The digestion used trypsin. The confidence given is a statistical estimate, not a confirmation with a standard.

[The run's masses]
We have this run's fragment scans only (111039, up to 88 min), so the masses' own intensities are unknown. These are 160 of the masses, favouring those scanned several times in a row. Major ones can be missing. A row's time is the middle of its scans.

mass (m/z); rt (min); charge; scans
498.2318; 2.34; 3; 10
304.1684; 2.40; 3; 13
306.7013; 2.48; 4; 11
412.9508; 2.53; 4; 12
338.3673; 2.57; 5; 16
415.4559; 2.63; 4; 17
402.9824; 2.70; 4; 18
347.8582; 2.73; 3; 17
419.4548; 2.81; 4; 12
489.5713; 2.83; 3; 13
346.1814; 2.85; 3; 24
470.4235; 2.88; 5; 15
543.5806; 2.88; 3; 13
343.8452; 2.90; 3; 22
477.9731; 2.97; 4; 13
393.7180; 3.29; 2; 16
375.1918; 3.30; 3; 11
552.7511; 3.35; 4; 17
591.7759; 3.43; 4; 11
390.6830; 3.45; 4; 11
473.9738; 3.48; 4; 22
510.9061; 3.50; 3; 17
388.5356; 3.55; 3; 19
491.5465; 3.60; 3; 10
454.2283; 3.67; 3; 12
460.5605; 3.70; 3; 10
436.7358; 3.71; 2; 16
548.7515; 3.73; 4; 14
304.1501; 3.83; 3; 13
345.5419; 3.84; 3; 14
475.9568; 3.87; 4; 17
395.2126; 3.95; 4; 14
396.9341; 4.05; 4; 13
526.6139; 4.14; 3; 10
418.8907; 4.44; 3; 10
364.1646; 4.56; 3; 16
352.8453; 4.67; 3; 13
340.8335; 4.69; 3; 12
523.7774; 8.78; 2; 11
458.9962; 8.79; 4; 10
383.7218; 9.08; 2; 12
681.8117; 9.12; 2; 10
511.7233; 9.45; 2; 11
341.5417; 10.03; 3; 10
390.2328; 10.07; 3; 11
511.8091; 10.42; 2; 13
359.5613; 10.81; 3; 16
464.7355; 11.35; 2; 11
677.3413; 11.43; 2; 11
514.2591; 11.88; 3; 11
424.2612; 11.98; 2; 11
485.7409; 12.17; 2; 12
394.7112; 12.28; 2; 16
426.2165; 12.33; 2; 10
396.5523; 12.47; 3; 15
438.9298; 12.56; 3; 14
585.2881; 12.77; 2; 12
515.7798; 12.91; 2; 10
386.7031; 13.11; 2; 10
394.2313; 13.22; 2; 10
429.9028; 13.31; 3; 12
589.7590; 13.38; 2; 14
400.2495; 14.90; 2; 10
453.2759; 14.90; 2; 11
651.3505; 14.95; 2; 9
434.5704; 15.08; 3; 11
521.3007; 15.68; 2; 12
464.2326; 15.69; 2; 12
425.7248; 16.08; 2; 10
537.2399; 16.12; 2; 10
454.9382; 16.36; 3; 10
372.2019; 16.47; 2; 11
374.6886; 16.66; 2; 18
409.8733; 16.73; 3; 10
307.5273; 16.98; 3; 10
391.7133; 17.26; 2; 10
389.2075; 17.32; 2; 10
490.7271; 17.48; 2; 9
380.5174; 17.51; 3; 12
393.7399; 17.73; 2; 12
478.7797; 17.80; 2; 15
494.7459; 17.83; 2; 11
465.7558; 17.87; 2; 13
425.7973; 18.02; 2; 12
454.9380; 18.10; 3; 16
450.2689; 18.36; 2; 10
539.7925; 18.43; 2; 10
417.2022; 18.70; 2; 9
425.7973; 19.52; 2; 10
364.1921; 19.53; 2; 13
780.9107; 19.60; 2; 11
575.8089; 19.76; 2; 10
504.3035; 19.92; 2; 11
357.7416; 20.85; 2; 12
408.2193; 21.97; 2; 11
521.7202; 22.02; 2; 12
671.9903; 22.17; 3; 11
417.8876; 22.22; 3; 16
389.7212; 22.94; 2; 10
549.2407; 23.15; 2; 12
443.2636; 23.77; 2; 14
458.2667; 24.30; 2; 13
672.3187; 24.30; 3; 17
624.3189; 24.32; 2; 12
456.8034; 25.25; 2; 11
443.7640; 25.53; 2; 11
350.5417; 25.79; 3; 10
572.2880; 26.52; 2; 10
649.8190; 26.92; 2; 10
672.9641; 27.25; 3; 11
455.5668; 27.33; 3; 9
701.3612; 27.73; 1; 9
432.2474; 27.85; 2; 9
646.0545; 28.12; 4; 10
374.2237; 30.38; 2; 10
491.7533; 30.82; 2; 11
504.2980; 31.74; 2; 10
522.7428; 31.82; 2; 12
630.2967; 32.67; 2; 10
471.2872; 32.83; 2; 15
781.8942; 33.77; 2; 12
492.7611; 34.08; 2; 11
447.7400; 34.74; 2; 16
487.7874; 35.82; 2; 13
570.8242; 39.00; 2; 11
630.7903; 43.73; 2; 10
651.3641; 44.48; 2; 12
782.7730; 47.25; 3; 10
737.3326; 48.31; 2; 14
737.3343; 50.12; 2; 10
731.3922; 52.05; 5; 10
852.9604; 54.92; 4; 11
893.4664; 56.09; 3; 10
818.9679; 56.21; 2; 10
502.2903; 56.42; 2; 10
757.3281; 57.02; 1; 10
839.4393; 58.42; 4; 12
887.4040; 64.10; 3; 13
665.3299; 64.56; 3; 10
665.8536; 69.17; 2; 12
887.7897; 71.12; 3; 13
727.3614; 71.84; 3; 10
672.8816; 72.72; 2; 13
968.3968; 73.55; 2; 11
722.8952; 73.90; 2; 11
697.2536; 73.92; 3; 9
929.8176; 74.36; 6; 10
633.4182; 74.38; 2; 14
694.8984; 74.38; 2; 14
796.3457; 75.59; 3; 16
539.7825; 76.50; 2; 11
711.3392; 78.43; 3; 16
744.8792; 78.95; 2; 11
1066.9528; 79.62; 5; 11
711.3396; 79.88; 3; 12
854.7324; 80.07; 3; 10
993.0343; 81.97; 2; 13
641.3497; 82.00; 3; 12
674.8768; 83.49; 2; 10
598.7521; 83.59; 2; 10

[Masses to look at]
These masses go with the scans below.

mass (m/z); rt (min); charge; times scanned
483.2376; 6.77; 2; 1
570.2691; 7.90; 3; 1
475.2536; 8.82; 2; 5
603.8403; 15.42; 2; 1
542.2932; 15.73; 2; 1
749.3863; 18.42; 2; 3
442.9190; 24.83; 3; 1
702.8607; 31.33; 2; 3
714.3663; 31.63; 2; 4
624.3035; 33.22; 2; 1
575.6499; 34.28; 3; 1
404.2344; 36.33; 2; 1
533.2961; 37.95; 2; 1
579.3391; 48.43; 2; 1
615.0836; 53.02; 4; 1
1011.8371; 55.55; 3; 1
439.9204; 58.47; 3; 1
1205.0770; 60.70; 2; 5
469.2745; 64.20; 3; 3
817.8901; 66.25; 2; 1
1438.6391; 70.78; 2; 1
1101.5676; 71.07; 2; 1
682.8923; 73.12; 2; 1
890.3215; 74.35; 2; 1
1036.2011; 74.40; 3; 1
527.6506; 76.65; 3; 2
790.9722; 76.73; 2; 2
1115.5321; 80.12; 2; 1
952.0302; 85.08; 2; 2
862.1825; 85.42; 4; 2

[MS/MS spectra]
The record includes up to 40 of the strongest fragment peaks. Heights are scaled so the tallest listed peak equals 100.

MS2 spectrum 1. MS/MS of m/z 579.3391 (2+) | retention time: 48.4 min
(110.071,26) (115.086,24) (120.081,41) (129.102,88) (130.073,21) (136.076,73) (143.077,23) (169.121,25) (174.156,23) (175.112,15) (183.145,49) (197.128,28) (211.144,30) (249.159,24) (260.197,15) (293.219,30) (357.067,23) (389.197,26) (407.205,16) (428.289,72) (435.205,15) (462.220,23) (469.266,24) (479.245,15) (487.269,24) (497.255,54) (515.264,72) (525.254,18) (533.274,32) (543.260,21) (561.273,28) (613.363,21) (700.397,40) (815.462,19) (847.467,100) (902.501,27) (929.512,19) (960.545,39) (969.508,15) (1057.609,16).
Identified fragments: 613.363 = y5 | 700.397 = y6 +S | 847.467 = y7 +F | 960.545 = y8 +I | 1057.609 = y9 +P | 197.128 = b2 +VP | 120.081 = immonium F
Hits: {"VPIFSPLVER as its M+1 isotope": "99%"}

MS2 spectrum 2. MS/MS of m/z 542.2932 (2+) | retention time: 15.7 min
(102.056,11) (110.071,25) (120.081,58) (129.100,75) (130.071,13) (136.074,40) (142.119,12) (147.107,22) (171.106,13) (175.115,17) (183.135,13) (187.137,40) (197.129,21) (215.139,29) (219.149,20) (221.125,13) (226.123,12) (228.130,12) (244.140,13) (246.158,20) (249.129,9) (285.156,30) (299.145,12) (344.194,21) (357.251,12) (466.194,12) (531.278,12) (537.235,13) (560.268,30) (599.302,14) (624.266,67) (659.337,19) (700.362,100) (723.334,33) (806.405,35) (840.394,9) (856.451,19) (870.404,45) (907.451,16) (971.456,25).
Identified fragments: 246.158 = y2 +AR | 700.362 = y6 | 856.451 = y8 +GV | 228.130 = b2 +IN | 285.156 = b3 +G | 102.056 = immonium E
Hits: {"INGVPIEDAR": "90%"}
Looks chimeric with: ITFVSAGM(+15.99)DK, charge 2, m/z 542.77; its peaks: 215.139 = b2 | 466.194 = y4 | 537.235 = y5 | 624.266 = y6 | 723.334 = y7 | 870.404 = y8 | 971.456 = y9

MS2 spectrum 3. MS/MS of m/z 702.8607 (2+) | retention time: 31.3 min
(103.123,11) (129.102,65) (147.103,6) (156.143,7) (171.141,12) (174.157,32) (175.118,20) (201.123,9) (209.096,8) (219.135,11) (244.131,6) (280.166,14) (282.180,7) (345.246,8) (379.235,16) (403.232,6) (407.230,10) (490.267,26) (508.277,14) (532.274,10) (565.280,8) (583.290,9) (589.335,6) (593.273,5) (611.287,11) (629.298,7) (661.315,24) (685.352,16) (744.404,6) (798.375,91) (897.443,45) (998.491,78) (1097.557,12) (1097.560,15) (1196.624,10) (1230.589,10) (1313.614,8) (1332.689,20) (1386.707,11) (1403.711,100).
Identified fragments: 175.118 = y1 +R | 403.232 = y3 +LD | 532.274 = y4 +E | 661.315 = y5 +E | 798.375 = y6 +H | 897.443 = y7 +V | 998.491 = y8 +T | 1097.560 = y9 +V | 1196.624 = y10 +V | 407.230 = b4 | 508.277 = b5 +T | 744.404 = b7 +VH | 490.267 = b5-H2O | 589.335 = b6-H2O | 280.166 = a3 | 379.235 = a4 | 201.123 = int VT
Hits: {"(-17.03)-QPVVTVHEELDR": "99%"}

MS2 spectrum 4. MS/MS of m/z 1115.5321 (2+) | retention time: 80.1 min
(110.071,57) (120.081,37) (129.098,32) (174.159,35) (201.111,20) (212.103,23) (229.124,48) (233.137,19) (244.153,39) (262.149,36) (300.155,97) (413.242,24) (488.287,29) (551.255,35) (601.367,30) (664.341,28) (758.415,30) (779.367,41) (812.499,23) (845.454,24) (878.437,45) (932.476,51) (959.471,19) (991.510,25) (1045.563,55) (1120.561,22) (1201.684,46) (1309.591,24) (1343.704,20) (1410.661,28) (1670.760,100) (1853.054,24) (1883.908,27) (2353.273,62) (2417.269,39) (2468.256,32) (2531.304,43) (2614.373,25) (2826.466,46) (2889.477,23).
Identified fragments: 488.287 = y4 | 601.367 = y5 +L | 1309.591 = y11 | 1410.661 = y12 +T | 1670.760 = y14 +PY | 300.155 = b3 +VEA | 413.242 = b4 +L | 120.081 = immonium F
Hits: {"VEALFPYTSDFEDDLPFPK": "90%"}

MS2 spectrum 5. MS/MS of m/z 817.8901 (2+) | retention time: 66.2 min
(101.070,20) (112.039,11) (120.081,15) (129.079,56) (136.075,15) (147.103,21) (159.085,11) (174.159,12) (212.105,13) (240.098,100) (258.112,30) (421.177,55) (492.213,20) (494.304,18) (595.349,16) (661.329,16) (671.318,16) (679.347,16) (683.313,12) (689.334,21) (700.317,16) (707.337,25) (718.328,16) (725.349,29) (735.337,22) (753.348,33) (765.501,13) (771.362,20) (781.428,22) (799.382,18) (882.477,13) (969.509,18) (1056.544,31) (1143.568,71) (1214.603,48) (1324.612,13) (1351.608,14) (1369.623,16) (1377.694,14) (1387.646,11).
Identified fragments: 494.304 = y4 | 595.349 = y5 +T | 781.428 = y6 +W | 882.477 = y7 +T | 969.509 = y8 +S | 1056.544 = y9 +S | 1143.568 = y10 +S | 1214.603 = y11 +A | 1377.694 = y12 +Y | 689.334 = y12^2 | 258.112 = b2 +(+42.01)-SQ | 421.177 = b3 +Y | 492.213 = b4 +A | 240.098 = b2-H2O | 101.070 = immonium Q | 120.081 = immonium F | 136.075 = immonium Y
Hits: {"(+42.01)-SQYASSSTWTSFLK": "99%"}

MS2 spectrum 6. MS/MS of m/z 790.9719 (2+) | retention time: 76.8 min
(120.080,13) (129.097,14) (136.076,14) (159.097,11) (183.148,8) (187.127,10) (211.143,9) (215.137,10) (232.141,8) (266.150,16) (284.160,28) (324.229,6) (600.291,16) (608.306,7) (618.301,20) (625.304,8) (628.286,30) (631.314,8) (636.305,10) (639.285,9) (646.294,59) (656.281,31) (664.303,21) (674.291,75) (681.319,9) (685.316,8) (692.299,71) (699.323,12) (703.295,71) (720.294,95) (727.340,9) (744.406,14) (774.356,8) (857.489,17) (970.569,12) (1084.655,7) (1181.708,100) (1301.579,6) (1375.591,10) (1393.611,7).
Identified fragments: 232.141 = y2 +GR | 631.314 = y6 | 744.406 = y7 +L | 857.489 = y8 +I | 970.569 = y9 +L | 215.137 = b2 +LT | 284.160 = b3-H2O
Hits: {"LTSVPLLILNGIDGR": "90%"}

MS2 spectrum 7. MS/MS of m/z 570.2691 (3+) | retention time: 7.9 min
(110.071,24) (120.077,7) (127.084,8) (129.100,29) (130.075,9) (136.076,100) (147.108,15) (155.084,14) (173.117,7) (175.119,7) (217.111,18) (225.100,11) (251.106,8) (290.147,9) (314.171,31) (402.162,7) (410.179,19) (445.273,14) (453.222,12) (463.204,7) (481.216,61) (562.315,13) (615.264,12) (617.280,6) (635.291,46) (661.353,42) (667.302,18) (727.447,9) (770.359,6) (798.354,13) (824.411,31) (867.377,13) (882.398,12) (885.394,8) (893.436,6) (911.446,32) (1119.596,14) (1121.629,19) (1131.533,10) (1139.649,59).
Identified fragments: no ion series assigned
Hits: not identified

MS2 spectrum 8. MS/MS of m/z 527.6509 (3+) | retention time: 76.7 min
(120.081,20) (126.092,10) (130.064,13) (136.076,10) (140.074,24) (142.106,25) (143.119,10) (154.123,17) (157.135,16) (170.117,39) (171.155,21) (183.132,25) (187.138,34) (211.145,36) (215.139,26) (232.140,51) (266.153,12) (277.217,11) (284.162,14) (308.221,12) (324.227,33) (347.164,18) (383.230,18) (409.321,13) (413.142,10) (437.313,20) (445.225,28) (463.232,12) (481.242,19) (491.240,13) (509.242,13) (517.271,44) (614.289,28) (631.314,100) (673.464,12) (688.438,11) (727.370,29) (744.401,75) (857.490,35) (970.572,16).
Same neutral mass as scan 6, at another charge and at about the same time. Shared peaks include scan 6's b2, y2, y6, y7, y8 and y9.
Identified fragments: 232.140 = y2 +GR | 347.164 = y3 +D | 517.271 = y5 +GI | 631.314 = y6 +N | 744.401 = y7 +L | 857.490 = y8 +I | 970.572 = y9 +L | 215.139 = b2 +LT | 614.289 = y6-NH3 | 727.370 = y7-NH3 | 284.162 = b3-H2O | 383.230 = b4-H2O | 211.145 = int PL | 324.227 = int PLL | 437.313 = int PLLI
Hits: {"LTSVPLLILNGIDGR": "99%"}

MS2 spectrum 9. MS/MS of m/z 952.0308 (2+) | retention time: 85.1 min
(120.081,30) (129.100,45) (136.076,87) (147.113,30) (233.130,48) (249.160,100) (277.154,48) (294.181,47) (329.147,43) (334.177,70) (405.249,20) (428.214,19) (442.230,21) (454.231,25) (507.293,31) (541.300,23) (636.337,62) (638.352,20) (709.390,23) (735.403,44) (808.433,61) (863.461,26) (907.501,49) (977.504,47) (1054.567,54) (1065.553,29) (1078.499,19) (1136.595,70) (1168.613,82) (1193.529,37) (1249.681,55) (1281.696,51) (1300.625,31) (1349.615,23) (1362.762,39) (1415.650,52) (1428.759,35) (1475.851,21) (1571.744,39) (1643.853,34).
Identified fragments: 147.113 = y1 +K | 454.231 = y4 +SGY | 638.352 = y6 +AI | 709.390 = y7 +A | 1065.553 = y10 +DQL | 1136.595 = y11 +A | 1249.681 = y12 +I | 1362.762 = y13 +L | 1475.851 = y14 +L | 329.147 = b3 +VN(+0.98)N | 428.214 = b4 +V | 541.300 = b5 +L | 442.230 = int N(+0.98)NVL | 136.076 = immonium Y
Hits: {"VN(+0.98)NVLLIADQLAAISGYK": "65%", "VNN(+0.98)VLLIADQLAAISGYK": "35%"}
The site of the modification is ambiguous.

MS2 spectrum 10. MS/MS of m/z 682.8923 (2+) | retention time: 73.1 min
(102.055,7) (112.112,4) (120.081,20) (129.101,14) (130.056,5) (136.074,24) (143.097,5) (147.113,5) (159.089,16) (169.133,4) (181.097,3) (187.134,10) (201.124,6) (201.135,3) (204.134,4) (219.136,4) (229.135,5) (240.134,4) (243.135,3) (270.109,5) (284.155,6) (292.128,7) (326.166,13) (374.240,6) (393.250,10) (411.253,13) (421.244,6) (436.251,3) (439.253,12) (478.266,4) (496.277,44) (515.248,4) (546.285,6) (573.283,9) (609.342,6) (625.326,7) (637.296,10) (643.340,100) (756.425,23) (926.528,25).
Identified fragments: 147.113 = y1 +K | 204.134 = y2 +G | 374.240 = y4 +GI | 546.285 = y6 +GD | 643.340 = y7 +P | 756.425 = y8 +I | 926.528 = y10 +GL | 439.253 = b4 | 496.277 = b5 +G | 129.101 = y1-H2O | 625.326 = y7-H2O | 421.244 = b4-H2O | 478.266 = b5-H2O | 270.109 = int PGD
Hits: {"(-17.03)-QLTIGLIPGDGIGK": "99%"}

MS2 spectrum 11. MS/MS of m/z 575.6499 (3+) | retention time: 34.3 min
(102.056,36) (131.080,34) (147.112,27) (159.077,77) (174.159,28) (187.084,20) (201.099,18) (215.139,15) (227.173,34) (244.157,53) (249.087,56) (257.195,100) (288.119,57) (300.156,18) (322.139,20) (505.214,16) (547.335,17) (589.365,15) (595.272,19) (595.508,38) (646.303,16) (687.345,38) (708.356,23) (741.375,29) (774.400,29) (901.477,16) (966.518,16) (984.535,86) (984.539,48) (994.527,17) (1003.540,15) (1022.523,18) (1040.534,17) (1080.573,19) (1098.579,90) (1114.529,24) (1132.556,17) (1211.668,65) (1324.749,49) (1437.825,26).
Identified fragments: 147.112 = y1 +K | 646.303 = y6 | 774.400 = y7 +K | 984.535 = y9 +PL | 1098.579 = y10 +N | 1211.668 = y11 +I | 1324.749 = y12 +I | 1437.825 = y13 +I | 159.077 = b2 +TG | 288.119 = b3 +E | 966.518 = y9-H2O | 1080.573 = y10-H2O | 131.080 = a2 | 227.173 = int II | 300.156 = int GEI | 102.056 = immonium E
Hits: {"TGEIIINPLKEDGTPK": "99%"}

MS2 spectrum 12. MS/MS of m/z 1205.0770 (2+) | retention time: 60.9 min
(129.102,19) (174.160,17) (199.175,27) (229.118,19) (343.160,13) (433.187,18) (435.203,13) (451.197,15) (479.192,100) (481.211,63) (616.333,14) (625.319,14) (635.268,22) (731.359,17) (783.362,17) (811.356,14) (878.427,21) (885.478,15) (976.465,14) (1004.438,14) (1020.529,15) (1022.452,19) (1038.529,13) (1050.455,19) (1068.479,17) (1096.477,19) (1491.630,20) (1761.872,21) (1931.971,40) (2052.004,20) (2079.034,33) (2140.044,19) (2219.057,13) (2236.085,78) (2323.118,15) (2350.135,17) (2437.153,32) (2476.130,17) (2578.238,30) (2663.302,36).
Identified fragments: 885.478 = y8 | 1761.872 = y16 | 1931.971 = y18 +GI | 2079.034 = y19 +F | 129.102 = y1-H2O
Hits: {"NDTFGIEEGLM(+15.99)TTVHSITATQK": "60%"}

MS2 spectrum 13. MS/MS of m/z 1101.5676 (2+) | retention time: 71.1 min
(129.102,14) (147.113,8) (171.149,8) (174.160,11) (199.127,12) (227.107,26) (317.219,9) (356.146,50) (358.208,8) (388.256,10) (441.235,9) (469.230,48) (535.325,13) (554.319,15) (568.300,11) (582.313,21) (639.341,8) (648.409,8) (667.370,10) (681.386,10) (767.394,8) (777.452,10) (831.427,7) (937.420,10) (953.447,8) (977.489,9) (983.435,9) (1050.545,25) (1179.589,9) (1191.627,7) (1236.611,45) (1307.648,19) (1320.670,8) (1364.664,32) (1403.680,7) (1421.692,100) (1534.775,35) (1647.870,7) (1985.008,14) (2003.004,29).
Identified fragments: 147.113 = y1 +K | 317.219 = y3 +GL | 388.256 = y4 +A | 535.325 = y5 +F | 648.409 = y6 +L | 777.452 = y7 +E | 1050.545 = y10 +GTD | 1179.589 = y11 +E | 1236.611 = y12 +G | 1307.648 = y13 +A | 1364.664 = y14 +G | 1421.692 = y15 +G | 1534.775 = y16 +L | 1647.870 = y17 +L | 2003.004 = y20 +PEE | 667.370 = b6 | 129.102 = y1-H2O | 1403.680 = y15-H2O | 171.149 = a2 | 356.146 = int PEE | 469.230 = int PEEL | 582.313 = int PEELL
Hits: {"VVPEELLGGAGEGTDELFAGLK as its M+1 isotope": "99%"}

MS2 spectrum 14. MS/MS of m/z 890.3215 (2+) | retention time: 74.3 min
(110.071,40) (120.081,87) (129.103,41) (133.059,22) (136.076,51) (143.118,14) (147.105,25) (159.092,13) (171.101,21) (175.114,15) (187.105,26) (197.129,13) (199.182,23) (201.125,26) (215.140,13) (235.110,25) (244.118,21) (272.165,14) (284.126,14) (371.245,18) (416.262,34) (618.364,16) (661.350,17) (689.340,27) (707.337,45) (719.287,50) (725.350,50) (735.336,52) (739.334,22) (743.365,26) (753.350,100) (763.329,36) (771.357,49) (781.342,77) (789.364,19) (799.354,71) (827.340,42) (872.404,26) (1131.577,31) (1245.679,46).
Identified fragments: no ion series assigned
Hits: none found

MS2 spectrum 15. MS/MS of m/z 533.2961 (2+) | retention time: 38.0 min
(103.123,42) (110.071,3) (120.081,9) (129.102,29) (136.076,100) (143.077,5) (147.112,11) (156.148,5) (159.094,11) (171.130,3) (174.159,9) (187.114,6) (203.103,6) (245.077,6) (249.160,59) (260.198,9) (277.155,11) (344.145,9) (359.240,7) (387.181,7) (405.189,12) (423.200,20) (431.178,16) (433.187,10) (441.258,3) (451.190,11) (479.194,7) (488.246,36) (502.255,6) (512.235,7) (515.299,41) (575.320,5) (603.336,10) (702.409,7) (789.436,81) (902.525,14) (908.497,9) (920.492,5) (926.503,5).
Identified fragments: 147.112 = y1 +K | 260.198 = y2 +I | 603.336 = y5 +DEV | 702.409 = y6 +V | 789.436 = y7 +S | 902.525 = y8 +L | 277.155 = b2 +YL | 129.102 = y1-H2O | 249.160 = a2 | 245.077 = int DE | 344.145 = int VDE | 431.178 = int SVDE | 136.076 = immonium Y
Hits: {"YLSVDEVIK": "98%"}

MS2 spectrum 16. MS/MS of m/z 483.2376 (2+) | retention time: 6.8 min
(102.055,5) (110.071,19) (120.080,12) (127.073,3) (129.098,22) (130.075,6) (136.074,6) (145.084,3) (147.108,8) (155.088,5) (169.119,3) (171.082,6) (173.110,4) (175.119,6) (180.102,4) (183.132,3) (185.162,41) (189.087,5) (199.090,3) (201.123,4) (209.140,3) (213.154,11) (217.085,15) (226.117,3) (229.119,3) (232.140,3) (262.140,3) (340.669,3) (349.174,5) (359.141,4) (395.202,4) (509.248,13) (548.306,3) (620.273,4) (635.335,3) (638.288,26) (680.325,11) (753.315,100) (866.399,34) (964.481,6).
Identified fragments: 175.119 = y1 +R | 232.140 = y2 +G | 395.202 = y3 +Y | 509.248 = y4 +N | 638.288 = y5 +E | 753.315 = y6 +D | 866.399 = y7 +L | 620.273 = y5-H2O | 201.123 = int LD-CO | 229.119 = int LD | 102.055 = immonium E | 136.074 = immonium Y
Hits: {"VLDENYGR": "99%"}

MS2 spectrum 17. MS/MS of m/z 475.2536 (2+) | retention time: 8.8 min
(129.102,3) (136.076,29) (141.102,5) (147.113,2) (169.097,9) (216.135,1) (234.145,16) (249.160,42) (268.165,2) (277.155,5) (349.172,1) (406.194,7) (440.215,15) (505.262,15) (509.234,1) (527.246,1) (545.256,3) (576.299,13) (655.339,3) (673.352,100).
Identified fragments: 147.113 = y1 +K | 234.145 = y2 +S | 349.172 = y3 +D | 406.194 = y4 +G | 505.262 = y5 +V | 576.299 = y6 +A | 673.352 = y7 +P | 277.155 = b2 +YL | 129.102 = y1-H2O | 216.135 = y2-H2O | 655.339 = y7-H2O | 249.160 = a2 | 141.102 = int PA-CO | 169.097 = int PA | 268.165 = int PAV | 440.215 = int PAVGD | 527.246 = int PAVGDS | 136.076 = immonium Y
Hits: {"YLPAVGDSK": "99%"}

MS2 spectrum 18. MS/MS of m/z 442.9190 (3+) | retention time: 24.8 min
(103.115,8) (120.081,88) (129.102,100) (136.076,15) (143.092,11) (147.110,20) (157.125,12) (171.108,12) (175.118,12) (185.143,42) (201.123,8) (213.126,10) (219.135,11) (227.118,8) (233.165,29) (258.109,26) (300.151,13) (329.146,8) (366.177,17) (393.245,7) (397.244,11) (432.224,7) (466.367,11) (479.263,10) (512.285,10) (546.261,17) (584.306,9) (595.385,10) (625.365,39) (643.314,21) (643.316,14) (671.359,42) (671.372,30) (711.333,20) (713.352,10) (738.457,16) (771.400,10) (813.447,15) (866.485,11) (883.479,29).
Identified fragments: 175.118 = y1 +R | 432.224 = y4 +EAG | 546.261 = y5 +N | 643.316 = y6 +P
Hits: {"KIEISLPNEAGR": "90%"}

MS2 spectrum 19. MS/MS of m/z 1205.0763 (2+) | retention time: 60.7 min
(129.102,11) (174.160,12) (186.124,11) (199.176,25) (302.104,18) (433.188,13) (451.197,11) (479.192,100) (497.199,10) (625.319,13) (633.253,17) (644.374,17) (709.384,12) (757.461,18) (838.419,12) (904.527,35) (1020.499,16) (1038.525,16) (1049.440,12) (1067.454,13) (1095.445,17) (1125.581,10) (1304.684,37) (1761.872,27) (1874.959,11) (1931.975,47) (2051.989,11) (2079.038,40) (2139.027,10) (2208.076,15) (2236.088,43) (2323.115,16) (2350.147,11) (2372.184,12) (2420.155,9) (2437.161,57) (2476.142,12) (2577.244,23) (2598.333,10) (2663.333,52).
Identified fragments: 1761.872 = y16 | 1874.959 = y17 +I | 1931.975 = y18 +G | 2079.038 = y19 +F | 129.102 = y1-H2O | 644.374 = y6-NH3
Hits: {"NDTFGIEEGLM(+15.99)TTVHSITATQK": "60%"}

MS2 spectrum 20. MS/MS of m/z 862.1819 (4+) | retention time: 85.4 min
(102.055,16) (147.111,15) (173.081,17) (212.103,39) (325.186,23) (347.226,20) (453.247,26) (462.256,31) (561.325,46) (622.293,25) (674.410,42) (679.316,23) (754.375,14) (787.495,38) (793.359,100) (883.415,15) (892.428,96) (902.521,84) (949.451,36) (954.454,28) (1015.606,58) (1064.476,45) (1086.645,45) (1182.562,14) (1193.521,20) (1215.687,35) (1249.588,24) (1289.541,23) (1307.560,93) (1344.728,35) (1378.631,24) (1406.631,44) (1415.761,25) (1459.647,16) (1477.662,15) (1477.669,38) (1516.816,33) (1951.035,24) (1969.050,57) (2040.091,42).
Identified fragments: 147.111 = y1 +K | 347.226 = y3 +SI | 462.256 = y4 +D | 561.325 = y5 +V | 674.410 = y6 +I | 787.495 = y7 +L | 902.521 = y8 +D | 1015.606 = y9 +L | 1086.645 = y10 +A | 1215.687 = y11 +E | 1344.728 = y12 +E | 1415.761 = y13 +A | 1516.816 = y14 +T | 1969.050 = y18 | 2040.091 = y19 +A | 622.293 = b6 | 679.316 = b7 +G | 793.359 = b8 +N | 892.428 = b9 +V | 949.451 = b10 +G | 1064.476 = b11 +D | 1193.521 = b12 +E | 1307.560 = b14 +GG | 1406.631 = b15 +V | 1477.669 = b16 +A | 1951.035 = y18-H2O | 1289.541 = b14-H2O | 1459.647 = b16-H2O | 1378.631 = a15 | 212.103 = int PN | 325.186 = int PNI | 453.247 = int PNIQ | 102.055 = immonium E
Hits: {"RYGSSAGNVGDEGGVAPNIQTAEEALDLIVDSIK": "99%"}

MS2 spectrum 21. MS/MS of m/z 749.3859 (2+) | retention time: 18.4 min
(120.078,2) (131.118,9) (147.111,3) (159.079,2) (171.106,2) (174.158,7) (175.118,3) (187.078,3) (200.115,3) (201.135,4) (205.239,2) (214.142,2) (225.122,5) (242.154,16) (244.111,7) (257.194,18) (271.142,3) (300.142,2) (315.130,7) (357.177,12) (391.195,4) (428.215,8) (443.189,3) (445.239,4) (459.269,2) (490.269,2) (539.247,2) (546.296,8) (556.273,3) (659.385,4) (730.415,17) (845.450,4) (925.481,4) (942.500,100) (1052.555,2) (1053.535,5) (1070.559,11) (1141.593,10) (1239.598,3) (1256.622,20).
Identified fragments: 175.118 = y1 +R | 459.269 = y4 +GNL | 546.296 = y5 +S | 659.385 = y6 +I | 730.415 = y7 +A | 845.450 = y8 +D | 942.500 = y9 +P | 1070.559 = y10 +Q | 1141.593 = y11 +A | 1256.622 = y12 +D | 242.154 = b2 +LQ | 357.177 = b3 +D | 428.215 = b4 +A | 556.273 = b5 +Q | 925.481 = y9-NH3 | 1052.555 = y10-H2O | 1053.535 = y10-NH3 | 1239.598 = y12-NH3 | 225.122 = b2-NH3 | 539.247 = b5-NH3 | 315.130 = int QDA | 443.189 = int QDAQ
Hits: {"LQDAQPDAISGNLR": "99%"}

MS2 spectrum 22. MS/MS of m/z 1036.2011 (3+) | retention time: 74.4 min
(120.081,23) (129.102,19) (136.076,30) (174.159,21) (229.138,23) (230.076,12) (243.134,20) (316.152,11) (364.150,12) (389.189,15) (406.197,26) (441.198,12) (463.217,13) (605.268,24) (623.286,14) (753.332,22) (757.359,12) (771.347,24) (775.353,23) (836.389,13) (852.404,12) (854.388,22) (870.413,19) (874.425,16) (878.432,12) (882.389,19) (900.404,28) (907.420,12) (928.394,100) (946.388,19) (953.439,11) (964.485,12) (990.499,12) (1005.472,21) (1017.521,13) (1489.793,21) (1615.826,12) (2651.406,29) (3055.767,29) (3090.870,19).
Identified fragments: 775.353 = y8 | 874.425 = y9 +V | 1005.472 = y10 +M | 1615.826 = y16 | 1489.793 = b14 | 129.102 = y1-H2O | 757.359 = y8-H2O | 136.076 = immonium Y
Hits: {"KAETLVSLAQEYGVPIEATVMVGDGGNDLK as its M+2 isotope": "60%"}

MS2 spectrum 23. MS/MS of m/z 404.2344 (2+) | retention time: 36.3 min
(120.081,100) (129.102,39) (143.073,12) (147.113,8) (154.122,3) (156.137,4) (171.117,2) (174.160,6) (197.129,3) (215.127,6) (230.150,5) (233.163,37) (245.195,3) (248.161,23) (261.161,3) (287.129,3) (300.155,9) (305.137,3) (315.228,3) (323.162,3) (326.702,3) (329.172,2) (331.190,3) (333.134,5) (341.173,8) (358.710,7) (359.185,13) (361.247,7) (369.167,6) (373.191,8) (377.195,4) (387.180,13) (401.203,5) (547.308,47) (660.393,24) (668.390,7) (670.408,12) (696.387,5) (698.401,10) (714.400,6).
Identified fragments: 147.113 = y1 +K | 248.161 = y2 +T | 361.247 = y3 +I | 547.308 = y5 +GE | 660.393 = y6 +L | 261.161 = b2 +FL | 129.102 = y1-H2O | 230.150 = y2-H2O | 233.163 = a2 | 300.155 = int LGE | 401.203 = int GEIT | 120.081 = immonium F
Hits: {"FLGEITK": "80%"}

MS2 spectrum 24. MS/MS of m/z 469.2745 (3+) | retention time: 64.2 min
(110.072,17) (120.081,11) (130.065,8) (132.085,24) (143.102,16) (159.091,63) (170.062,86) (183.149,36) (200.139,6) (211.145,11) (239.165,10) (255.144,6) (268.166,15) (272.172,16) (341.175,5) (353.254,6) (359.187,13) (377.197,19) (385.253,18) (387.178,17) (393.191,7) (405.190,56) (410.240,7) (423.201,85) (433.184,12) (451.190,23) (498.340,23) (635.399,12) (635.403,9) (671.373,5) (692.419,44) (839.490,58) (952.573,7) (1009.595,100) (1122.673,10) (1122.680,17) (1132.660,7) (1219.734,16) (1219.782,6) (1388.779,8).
Identified fragments: 272.172 = y2 +PR | 385.253 = y3 +L | 498.340 = y4 +L | 635.399 = y5 +H | 692.419 = y6 +G | 839.490 = y7 +F | 952.573 = y8 +L | 1009.595 = y9 +G | 1122.680 = y10 +I | 1219.734 = y11 +P | 255.144 = y2-NH3 | 183.149 = int PI-CO | 211.145 = int PI | 268.166 = int PIG | 110.072 = immonium H | 120.081 = immonium F | 159.091 = immonium W
Hits: {"WPIGLFGHLLPR": "99%"}

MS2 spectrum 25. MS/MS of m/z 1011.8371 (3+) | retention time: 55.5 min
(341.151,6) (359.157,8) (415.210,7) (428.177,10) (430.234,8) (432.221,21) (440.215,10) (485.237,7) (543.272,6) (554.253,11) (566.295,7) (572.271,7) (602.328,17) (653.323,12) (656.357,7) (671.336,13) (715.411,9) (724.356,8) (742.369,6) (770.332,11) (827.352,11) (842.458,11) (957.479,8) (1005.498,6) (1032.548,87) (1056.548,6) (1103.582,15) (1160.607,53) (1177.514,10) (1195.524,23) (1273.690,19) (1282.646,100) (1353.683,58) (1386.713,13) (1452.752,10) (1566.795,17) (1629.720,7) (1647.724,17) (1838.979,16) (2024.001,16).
Identified fragments: 432.221 = y4 | 602.328 = y6 +GL | 715.411 = y7 +L | 1032.548 = y10 +P(+15.99)GF | 1103.582 = y11 +A | 1160.607 = y12 +G | 1273.690 = y13 +L | 1838.979 = y19 | 428.177 = b5 | 770.332 = b9 | 827.352 = b10 +G | 1195.524 = b14 | 1647.724 = b19 | 1177.514 = b14-H2O | 1629.720 = b19-H2O | 566.295 = int P(+15.99)GPQGL
Hits: {"GPSGEP(+15.99)GTAGPP(+15.99)GTP(+15.99)GPQGLLGAP(+15.99)GFLGLP(+15.99)GSR": "20%", "GPSGEP(+15.99)GTAGPP(+15.99)GTP(+15.99)GPQGILGAP(+15.99)GFLGLP(+15.99)GSR": "20%"}
These differ only by I and L, which have the same mass.

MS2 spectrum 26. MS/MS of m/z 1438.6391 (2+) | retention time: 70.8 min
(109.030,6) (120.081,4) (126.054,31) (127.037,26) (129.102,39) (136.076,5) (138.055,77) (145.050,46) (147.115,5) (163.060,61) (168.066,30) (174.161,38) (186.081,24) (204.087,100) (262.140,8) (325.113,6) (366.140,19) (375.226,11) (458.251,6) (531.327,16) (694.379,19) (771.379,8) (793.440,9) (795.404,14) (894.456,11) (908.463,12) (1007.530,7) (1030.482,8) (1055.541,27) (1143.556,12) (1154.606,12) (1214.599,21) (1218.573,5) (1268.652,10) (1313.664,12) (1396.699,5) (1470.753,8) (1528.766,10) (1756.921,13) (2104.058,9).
Identified fragments: no ion series assigned
Hits: no peptide assigned

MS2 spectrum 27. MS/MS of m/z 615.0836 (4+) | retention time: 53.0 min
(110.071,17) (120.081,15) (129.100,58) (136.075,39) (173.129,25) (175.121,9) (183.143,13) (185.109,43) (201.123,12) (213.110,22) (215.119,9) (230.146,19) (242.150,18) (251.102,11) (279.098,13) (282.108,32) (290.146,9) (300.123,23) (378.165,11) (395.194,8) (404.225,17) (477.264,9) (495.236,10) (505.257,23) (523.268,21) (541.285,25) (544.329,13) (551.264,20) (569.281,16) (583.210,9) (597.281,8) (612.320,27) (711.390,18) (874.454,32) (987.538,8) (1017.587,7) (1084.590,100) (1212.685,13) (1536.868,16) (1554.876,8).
Identified fragments: 175.121 = y1 +R | 404.225 = y4 +TAG | 541.285 = y5 +H | 612.320 = y6 +A | 711.390 = y7 +V | 874.454 = y8 +Y | 987.538 = y9 +I | 1084.590 = y10 +P | 1212.685 = y11 +K | 1554.876 = y14 +QIT | 300.123 = b3 +DPS | 1536.868 = y14-H2O | 282.108 = b3-H2O | 395.194 = b4-H2O | 173.129 = int SL-CO | 201.123 = int SL | 242.150 = int IQ | 251.102 = int DY-CO | 279.098 = int DY | 378.165 = int VDY | 110.071 = immonium H | 136.075 = immonium Y
Hits: {"DPSLVDYIQITKPIYVAHTAGR": "99%"}

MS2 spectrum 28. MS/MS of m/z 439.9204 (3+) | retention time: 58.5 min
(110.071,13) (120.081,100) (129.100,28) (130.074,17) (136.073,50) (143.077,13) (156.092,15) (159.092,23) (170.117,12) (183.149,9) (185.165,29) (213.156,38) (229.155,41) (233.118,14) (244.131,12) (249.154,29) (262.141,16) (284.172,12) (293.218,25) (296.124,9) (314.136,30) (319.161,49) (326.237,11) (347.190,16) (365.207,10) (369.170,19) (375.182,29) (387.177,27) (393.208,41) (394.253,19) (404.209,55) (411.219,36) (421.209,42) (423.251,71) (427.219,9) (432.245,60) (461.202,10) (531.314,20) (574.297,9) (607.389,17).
Identified fragments: 262.141 = y2 +DK | 319.161 = y3 +G | 432.245 = y4 +I | 531.314 = y5 +V | 244.131 = y2-H2O | 185.165 = a2 | 296.124 = int PTD-H2O | 314.136 = int PTD | 427.219 = int LPTD | 461.202 = int PTDF | 120.081 = immonium F
Hits: {"IVLPTDFVIGDK as its M+1 isotope": "90%"}

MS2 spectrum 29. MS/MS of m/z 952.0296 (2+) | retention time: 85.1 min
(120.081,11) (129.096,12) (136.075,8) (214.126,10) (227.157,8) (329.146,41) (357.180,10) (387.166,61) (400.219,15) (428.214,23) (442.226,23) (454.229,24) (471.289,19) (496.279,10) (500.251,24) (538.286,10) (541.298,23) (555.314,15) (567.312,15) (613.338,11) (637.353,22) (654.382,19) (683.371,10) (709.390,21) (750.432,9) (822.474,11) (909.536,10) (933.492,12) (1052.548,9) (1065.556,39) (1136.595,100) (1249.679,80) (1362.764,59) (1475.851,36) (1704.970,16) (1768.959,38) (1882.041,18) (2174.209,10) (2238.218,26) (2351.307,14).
Identified fragments: 454.229 = y4 | 567.312 = y5 +I | 709.390 = y7 +AA | 822.474 = y8 +L | 1065.556 = y10 +DQ | 1136.595 = y11 +A | 1249.679 = y12 +I | 1362.764 = y13 +L | 1475.851 = y14 +L | 329.146 = b3 +VN(+0.98)N | 428.214 = b4 +V | 541.298 = b5 +L | 654.382 = b6 +L | 637.353 = b6-NH3 | 400.219 = a4 | 357.180 = int DQL | 442.226 = int N(+0.98)NVL | 136.075 = immonium Y
Hits: {"VN(+0.98)NVLLIADQLAAISGYK": "75%", "VNN(+0.98)VLLIADQLAAISGYK": "25%"}
The site of the modification is ambiguous.

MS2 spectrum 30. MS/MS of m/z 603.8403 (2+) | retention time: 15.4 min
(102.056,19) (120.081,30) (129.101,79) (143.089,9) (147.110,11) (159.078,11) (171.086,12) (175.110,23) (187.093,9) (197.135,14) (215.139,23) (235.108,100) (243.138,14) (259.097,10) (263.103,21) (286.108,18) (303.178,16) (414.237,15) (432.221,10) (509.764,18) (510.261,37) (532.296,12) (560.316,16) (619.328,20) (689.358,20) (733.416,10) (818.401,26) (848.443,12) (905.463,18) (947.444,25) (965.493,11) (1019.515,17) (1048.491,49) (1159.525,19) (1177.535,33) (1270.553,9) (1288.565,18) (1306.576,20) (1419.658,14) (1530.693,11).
Identified fragments: 965.493 = y9 | 129.101 = y1-H2O | 102.056 = immonium E
Hits: {"KLIDAAVEYGK": "60%"}

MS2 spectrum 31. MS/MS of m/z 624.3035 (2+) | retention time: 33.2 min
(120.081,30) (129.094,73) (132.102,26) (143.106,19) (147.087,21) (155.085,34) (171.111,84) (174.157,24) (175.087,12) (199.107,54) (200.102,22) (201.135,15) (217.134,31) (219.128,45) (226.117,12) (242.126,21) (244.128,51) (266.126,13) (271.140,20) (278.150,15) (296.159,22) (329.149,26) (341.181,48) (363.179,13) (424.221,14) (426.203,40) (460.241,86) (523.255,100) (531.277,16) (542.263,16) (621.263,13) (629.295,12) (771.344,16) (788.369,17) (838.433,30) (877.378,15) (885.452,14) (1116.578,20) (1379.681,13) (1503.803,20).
Identified fragments: 132.102 = y1 +L | 460.241 = y5 | 531.277 = y6 +A | 200.102 = b3 +GAA | 271.140 = b4 +A | 788.369 = b9 | 771.344 = b9-NH3 | 120.081 = immonium F
Hits: {"GAAAANFNAPGSSL": "90%"}

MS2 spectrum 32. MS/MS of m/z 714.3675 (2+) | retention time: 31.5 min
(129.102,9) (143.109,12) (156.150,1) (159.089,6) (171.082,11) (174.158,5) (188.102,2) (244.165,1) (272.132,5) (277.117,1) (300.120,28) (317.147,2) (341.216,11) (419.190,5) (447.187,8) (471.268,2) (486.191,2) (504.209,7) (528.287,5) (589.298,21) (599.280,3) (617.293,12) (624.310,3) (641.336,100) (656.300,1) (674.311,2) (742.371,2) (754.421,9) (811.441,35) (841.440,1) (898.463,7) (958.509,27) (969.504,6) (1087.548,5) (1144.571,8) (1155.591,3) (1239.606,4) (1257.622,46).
Identified fragments: 471.268 = y5 | 528.287 = y6 +G | 641.336 = y7 +P(+15.99) | 754.421 = y8 +L | 811.441 = y9 +G | 958.509 = y10 +F | 1087.548 = y11 +E | 1144.571 = y12 +G | 1257.622 = y13 +P(+15.99) | 617.293 = b6 | 674.311 = b7 +G | 624.310 = y7-NH3 | 1239.606 = y13-H2O | 599.280 = b6-H2O | 656.300 = b7-H2O | 589.298 = a6 | 277.117 = int EF | 300.120 = int P(+15.99)GE | 447.187 = int P(+15.99)GEF | 504.209 = int P(+15.99)GEFG
Hits: {"GIP(+15.99)GEFGLP(+15.99)GPAGAR": "90%"}

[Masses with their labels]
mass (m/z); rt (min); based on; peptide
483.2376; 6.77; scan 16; VLDENYGR
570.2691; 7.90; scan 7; unknown
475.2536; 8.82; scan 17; YLPAVGDSK
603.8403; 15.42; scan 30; KLIDAAVEYGK (uncertain)
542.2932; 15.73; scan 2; INGVPIEDAR
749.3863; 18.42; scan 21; LQDAQPDAISGNLR
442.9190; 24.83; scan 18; KIEISLPNEAGR
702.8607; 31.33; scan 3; (-17.03)-QPVVTVHEELDR
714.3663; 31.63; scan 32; GIP(+15.99)GEFGLP(+15.99)GPAGAR
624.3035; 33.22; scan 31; GAAAANFNAPGSSL
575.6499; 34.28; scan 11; TGEIIINPLKEDGTPK
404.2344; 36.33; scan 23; FLGEITK (uncertain)
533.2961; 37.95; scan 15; YLSVDEVIK
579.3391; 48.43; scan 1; VPIFSPLVER as its M+1 isotope
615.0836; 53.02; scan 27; DPSLVDYIQITKPIYVAHTAGR
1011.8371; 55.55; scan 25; GPSGEP(+15.99)GTAGPP(+15.99)GTP(+15.99)GPQGLLGAP(+15.99)GFLGLP(+15.99)GSR (only a guess)
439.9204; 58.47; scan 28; IVLPTDFVIGDK as its M+1 isotope
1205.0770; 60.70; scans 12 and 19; NDTFGIEEGLM(+15.99)TTVHSITATQK (uncertain)
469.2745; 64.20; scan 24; WPIGLFGHLLPR
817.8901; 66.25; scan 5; (+42.01)-SQYASSSTWTSFLK
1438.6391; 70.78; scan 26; unknown
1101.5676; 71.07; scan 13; VVPEELLGGAGEGTDELFAGLK as its M+1 isotope
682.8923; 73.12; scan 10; (-17.03)-QLTIGLIPGDGIGK
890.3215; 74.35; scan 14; unknown
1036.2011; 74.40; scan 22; KAETLVSLAQEYGVPIEATVMVGDGGNDLK as its M+2 isotope (uncertain)
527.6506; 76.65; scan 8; LTSVPLLILNGIDGR
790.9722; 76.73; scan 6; LTSVPLLILNGIDGR
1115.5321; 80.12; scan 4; VEALFPYTSDFEDDLPFPK
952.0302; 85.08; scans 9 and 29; VN(+0.98)NVLLIADQLAAISGYK (site uncertain)
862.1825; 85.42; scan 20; RYGSSAGNVGDEGGVAPNIQTAEEALDLIVDSIK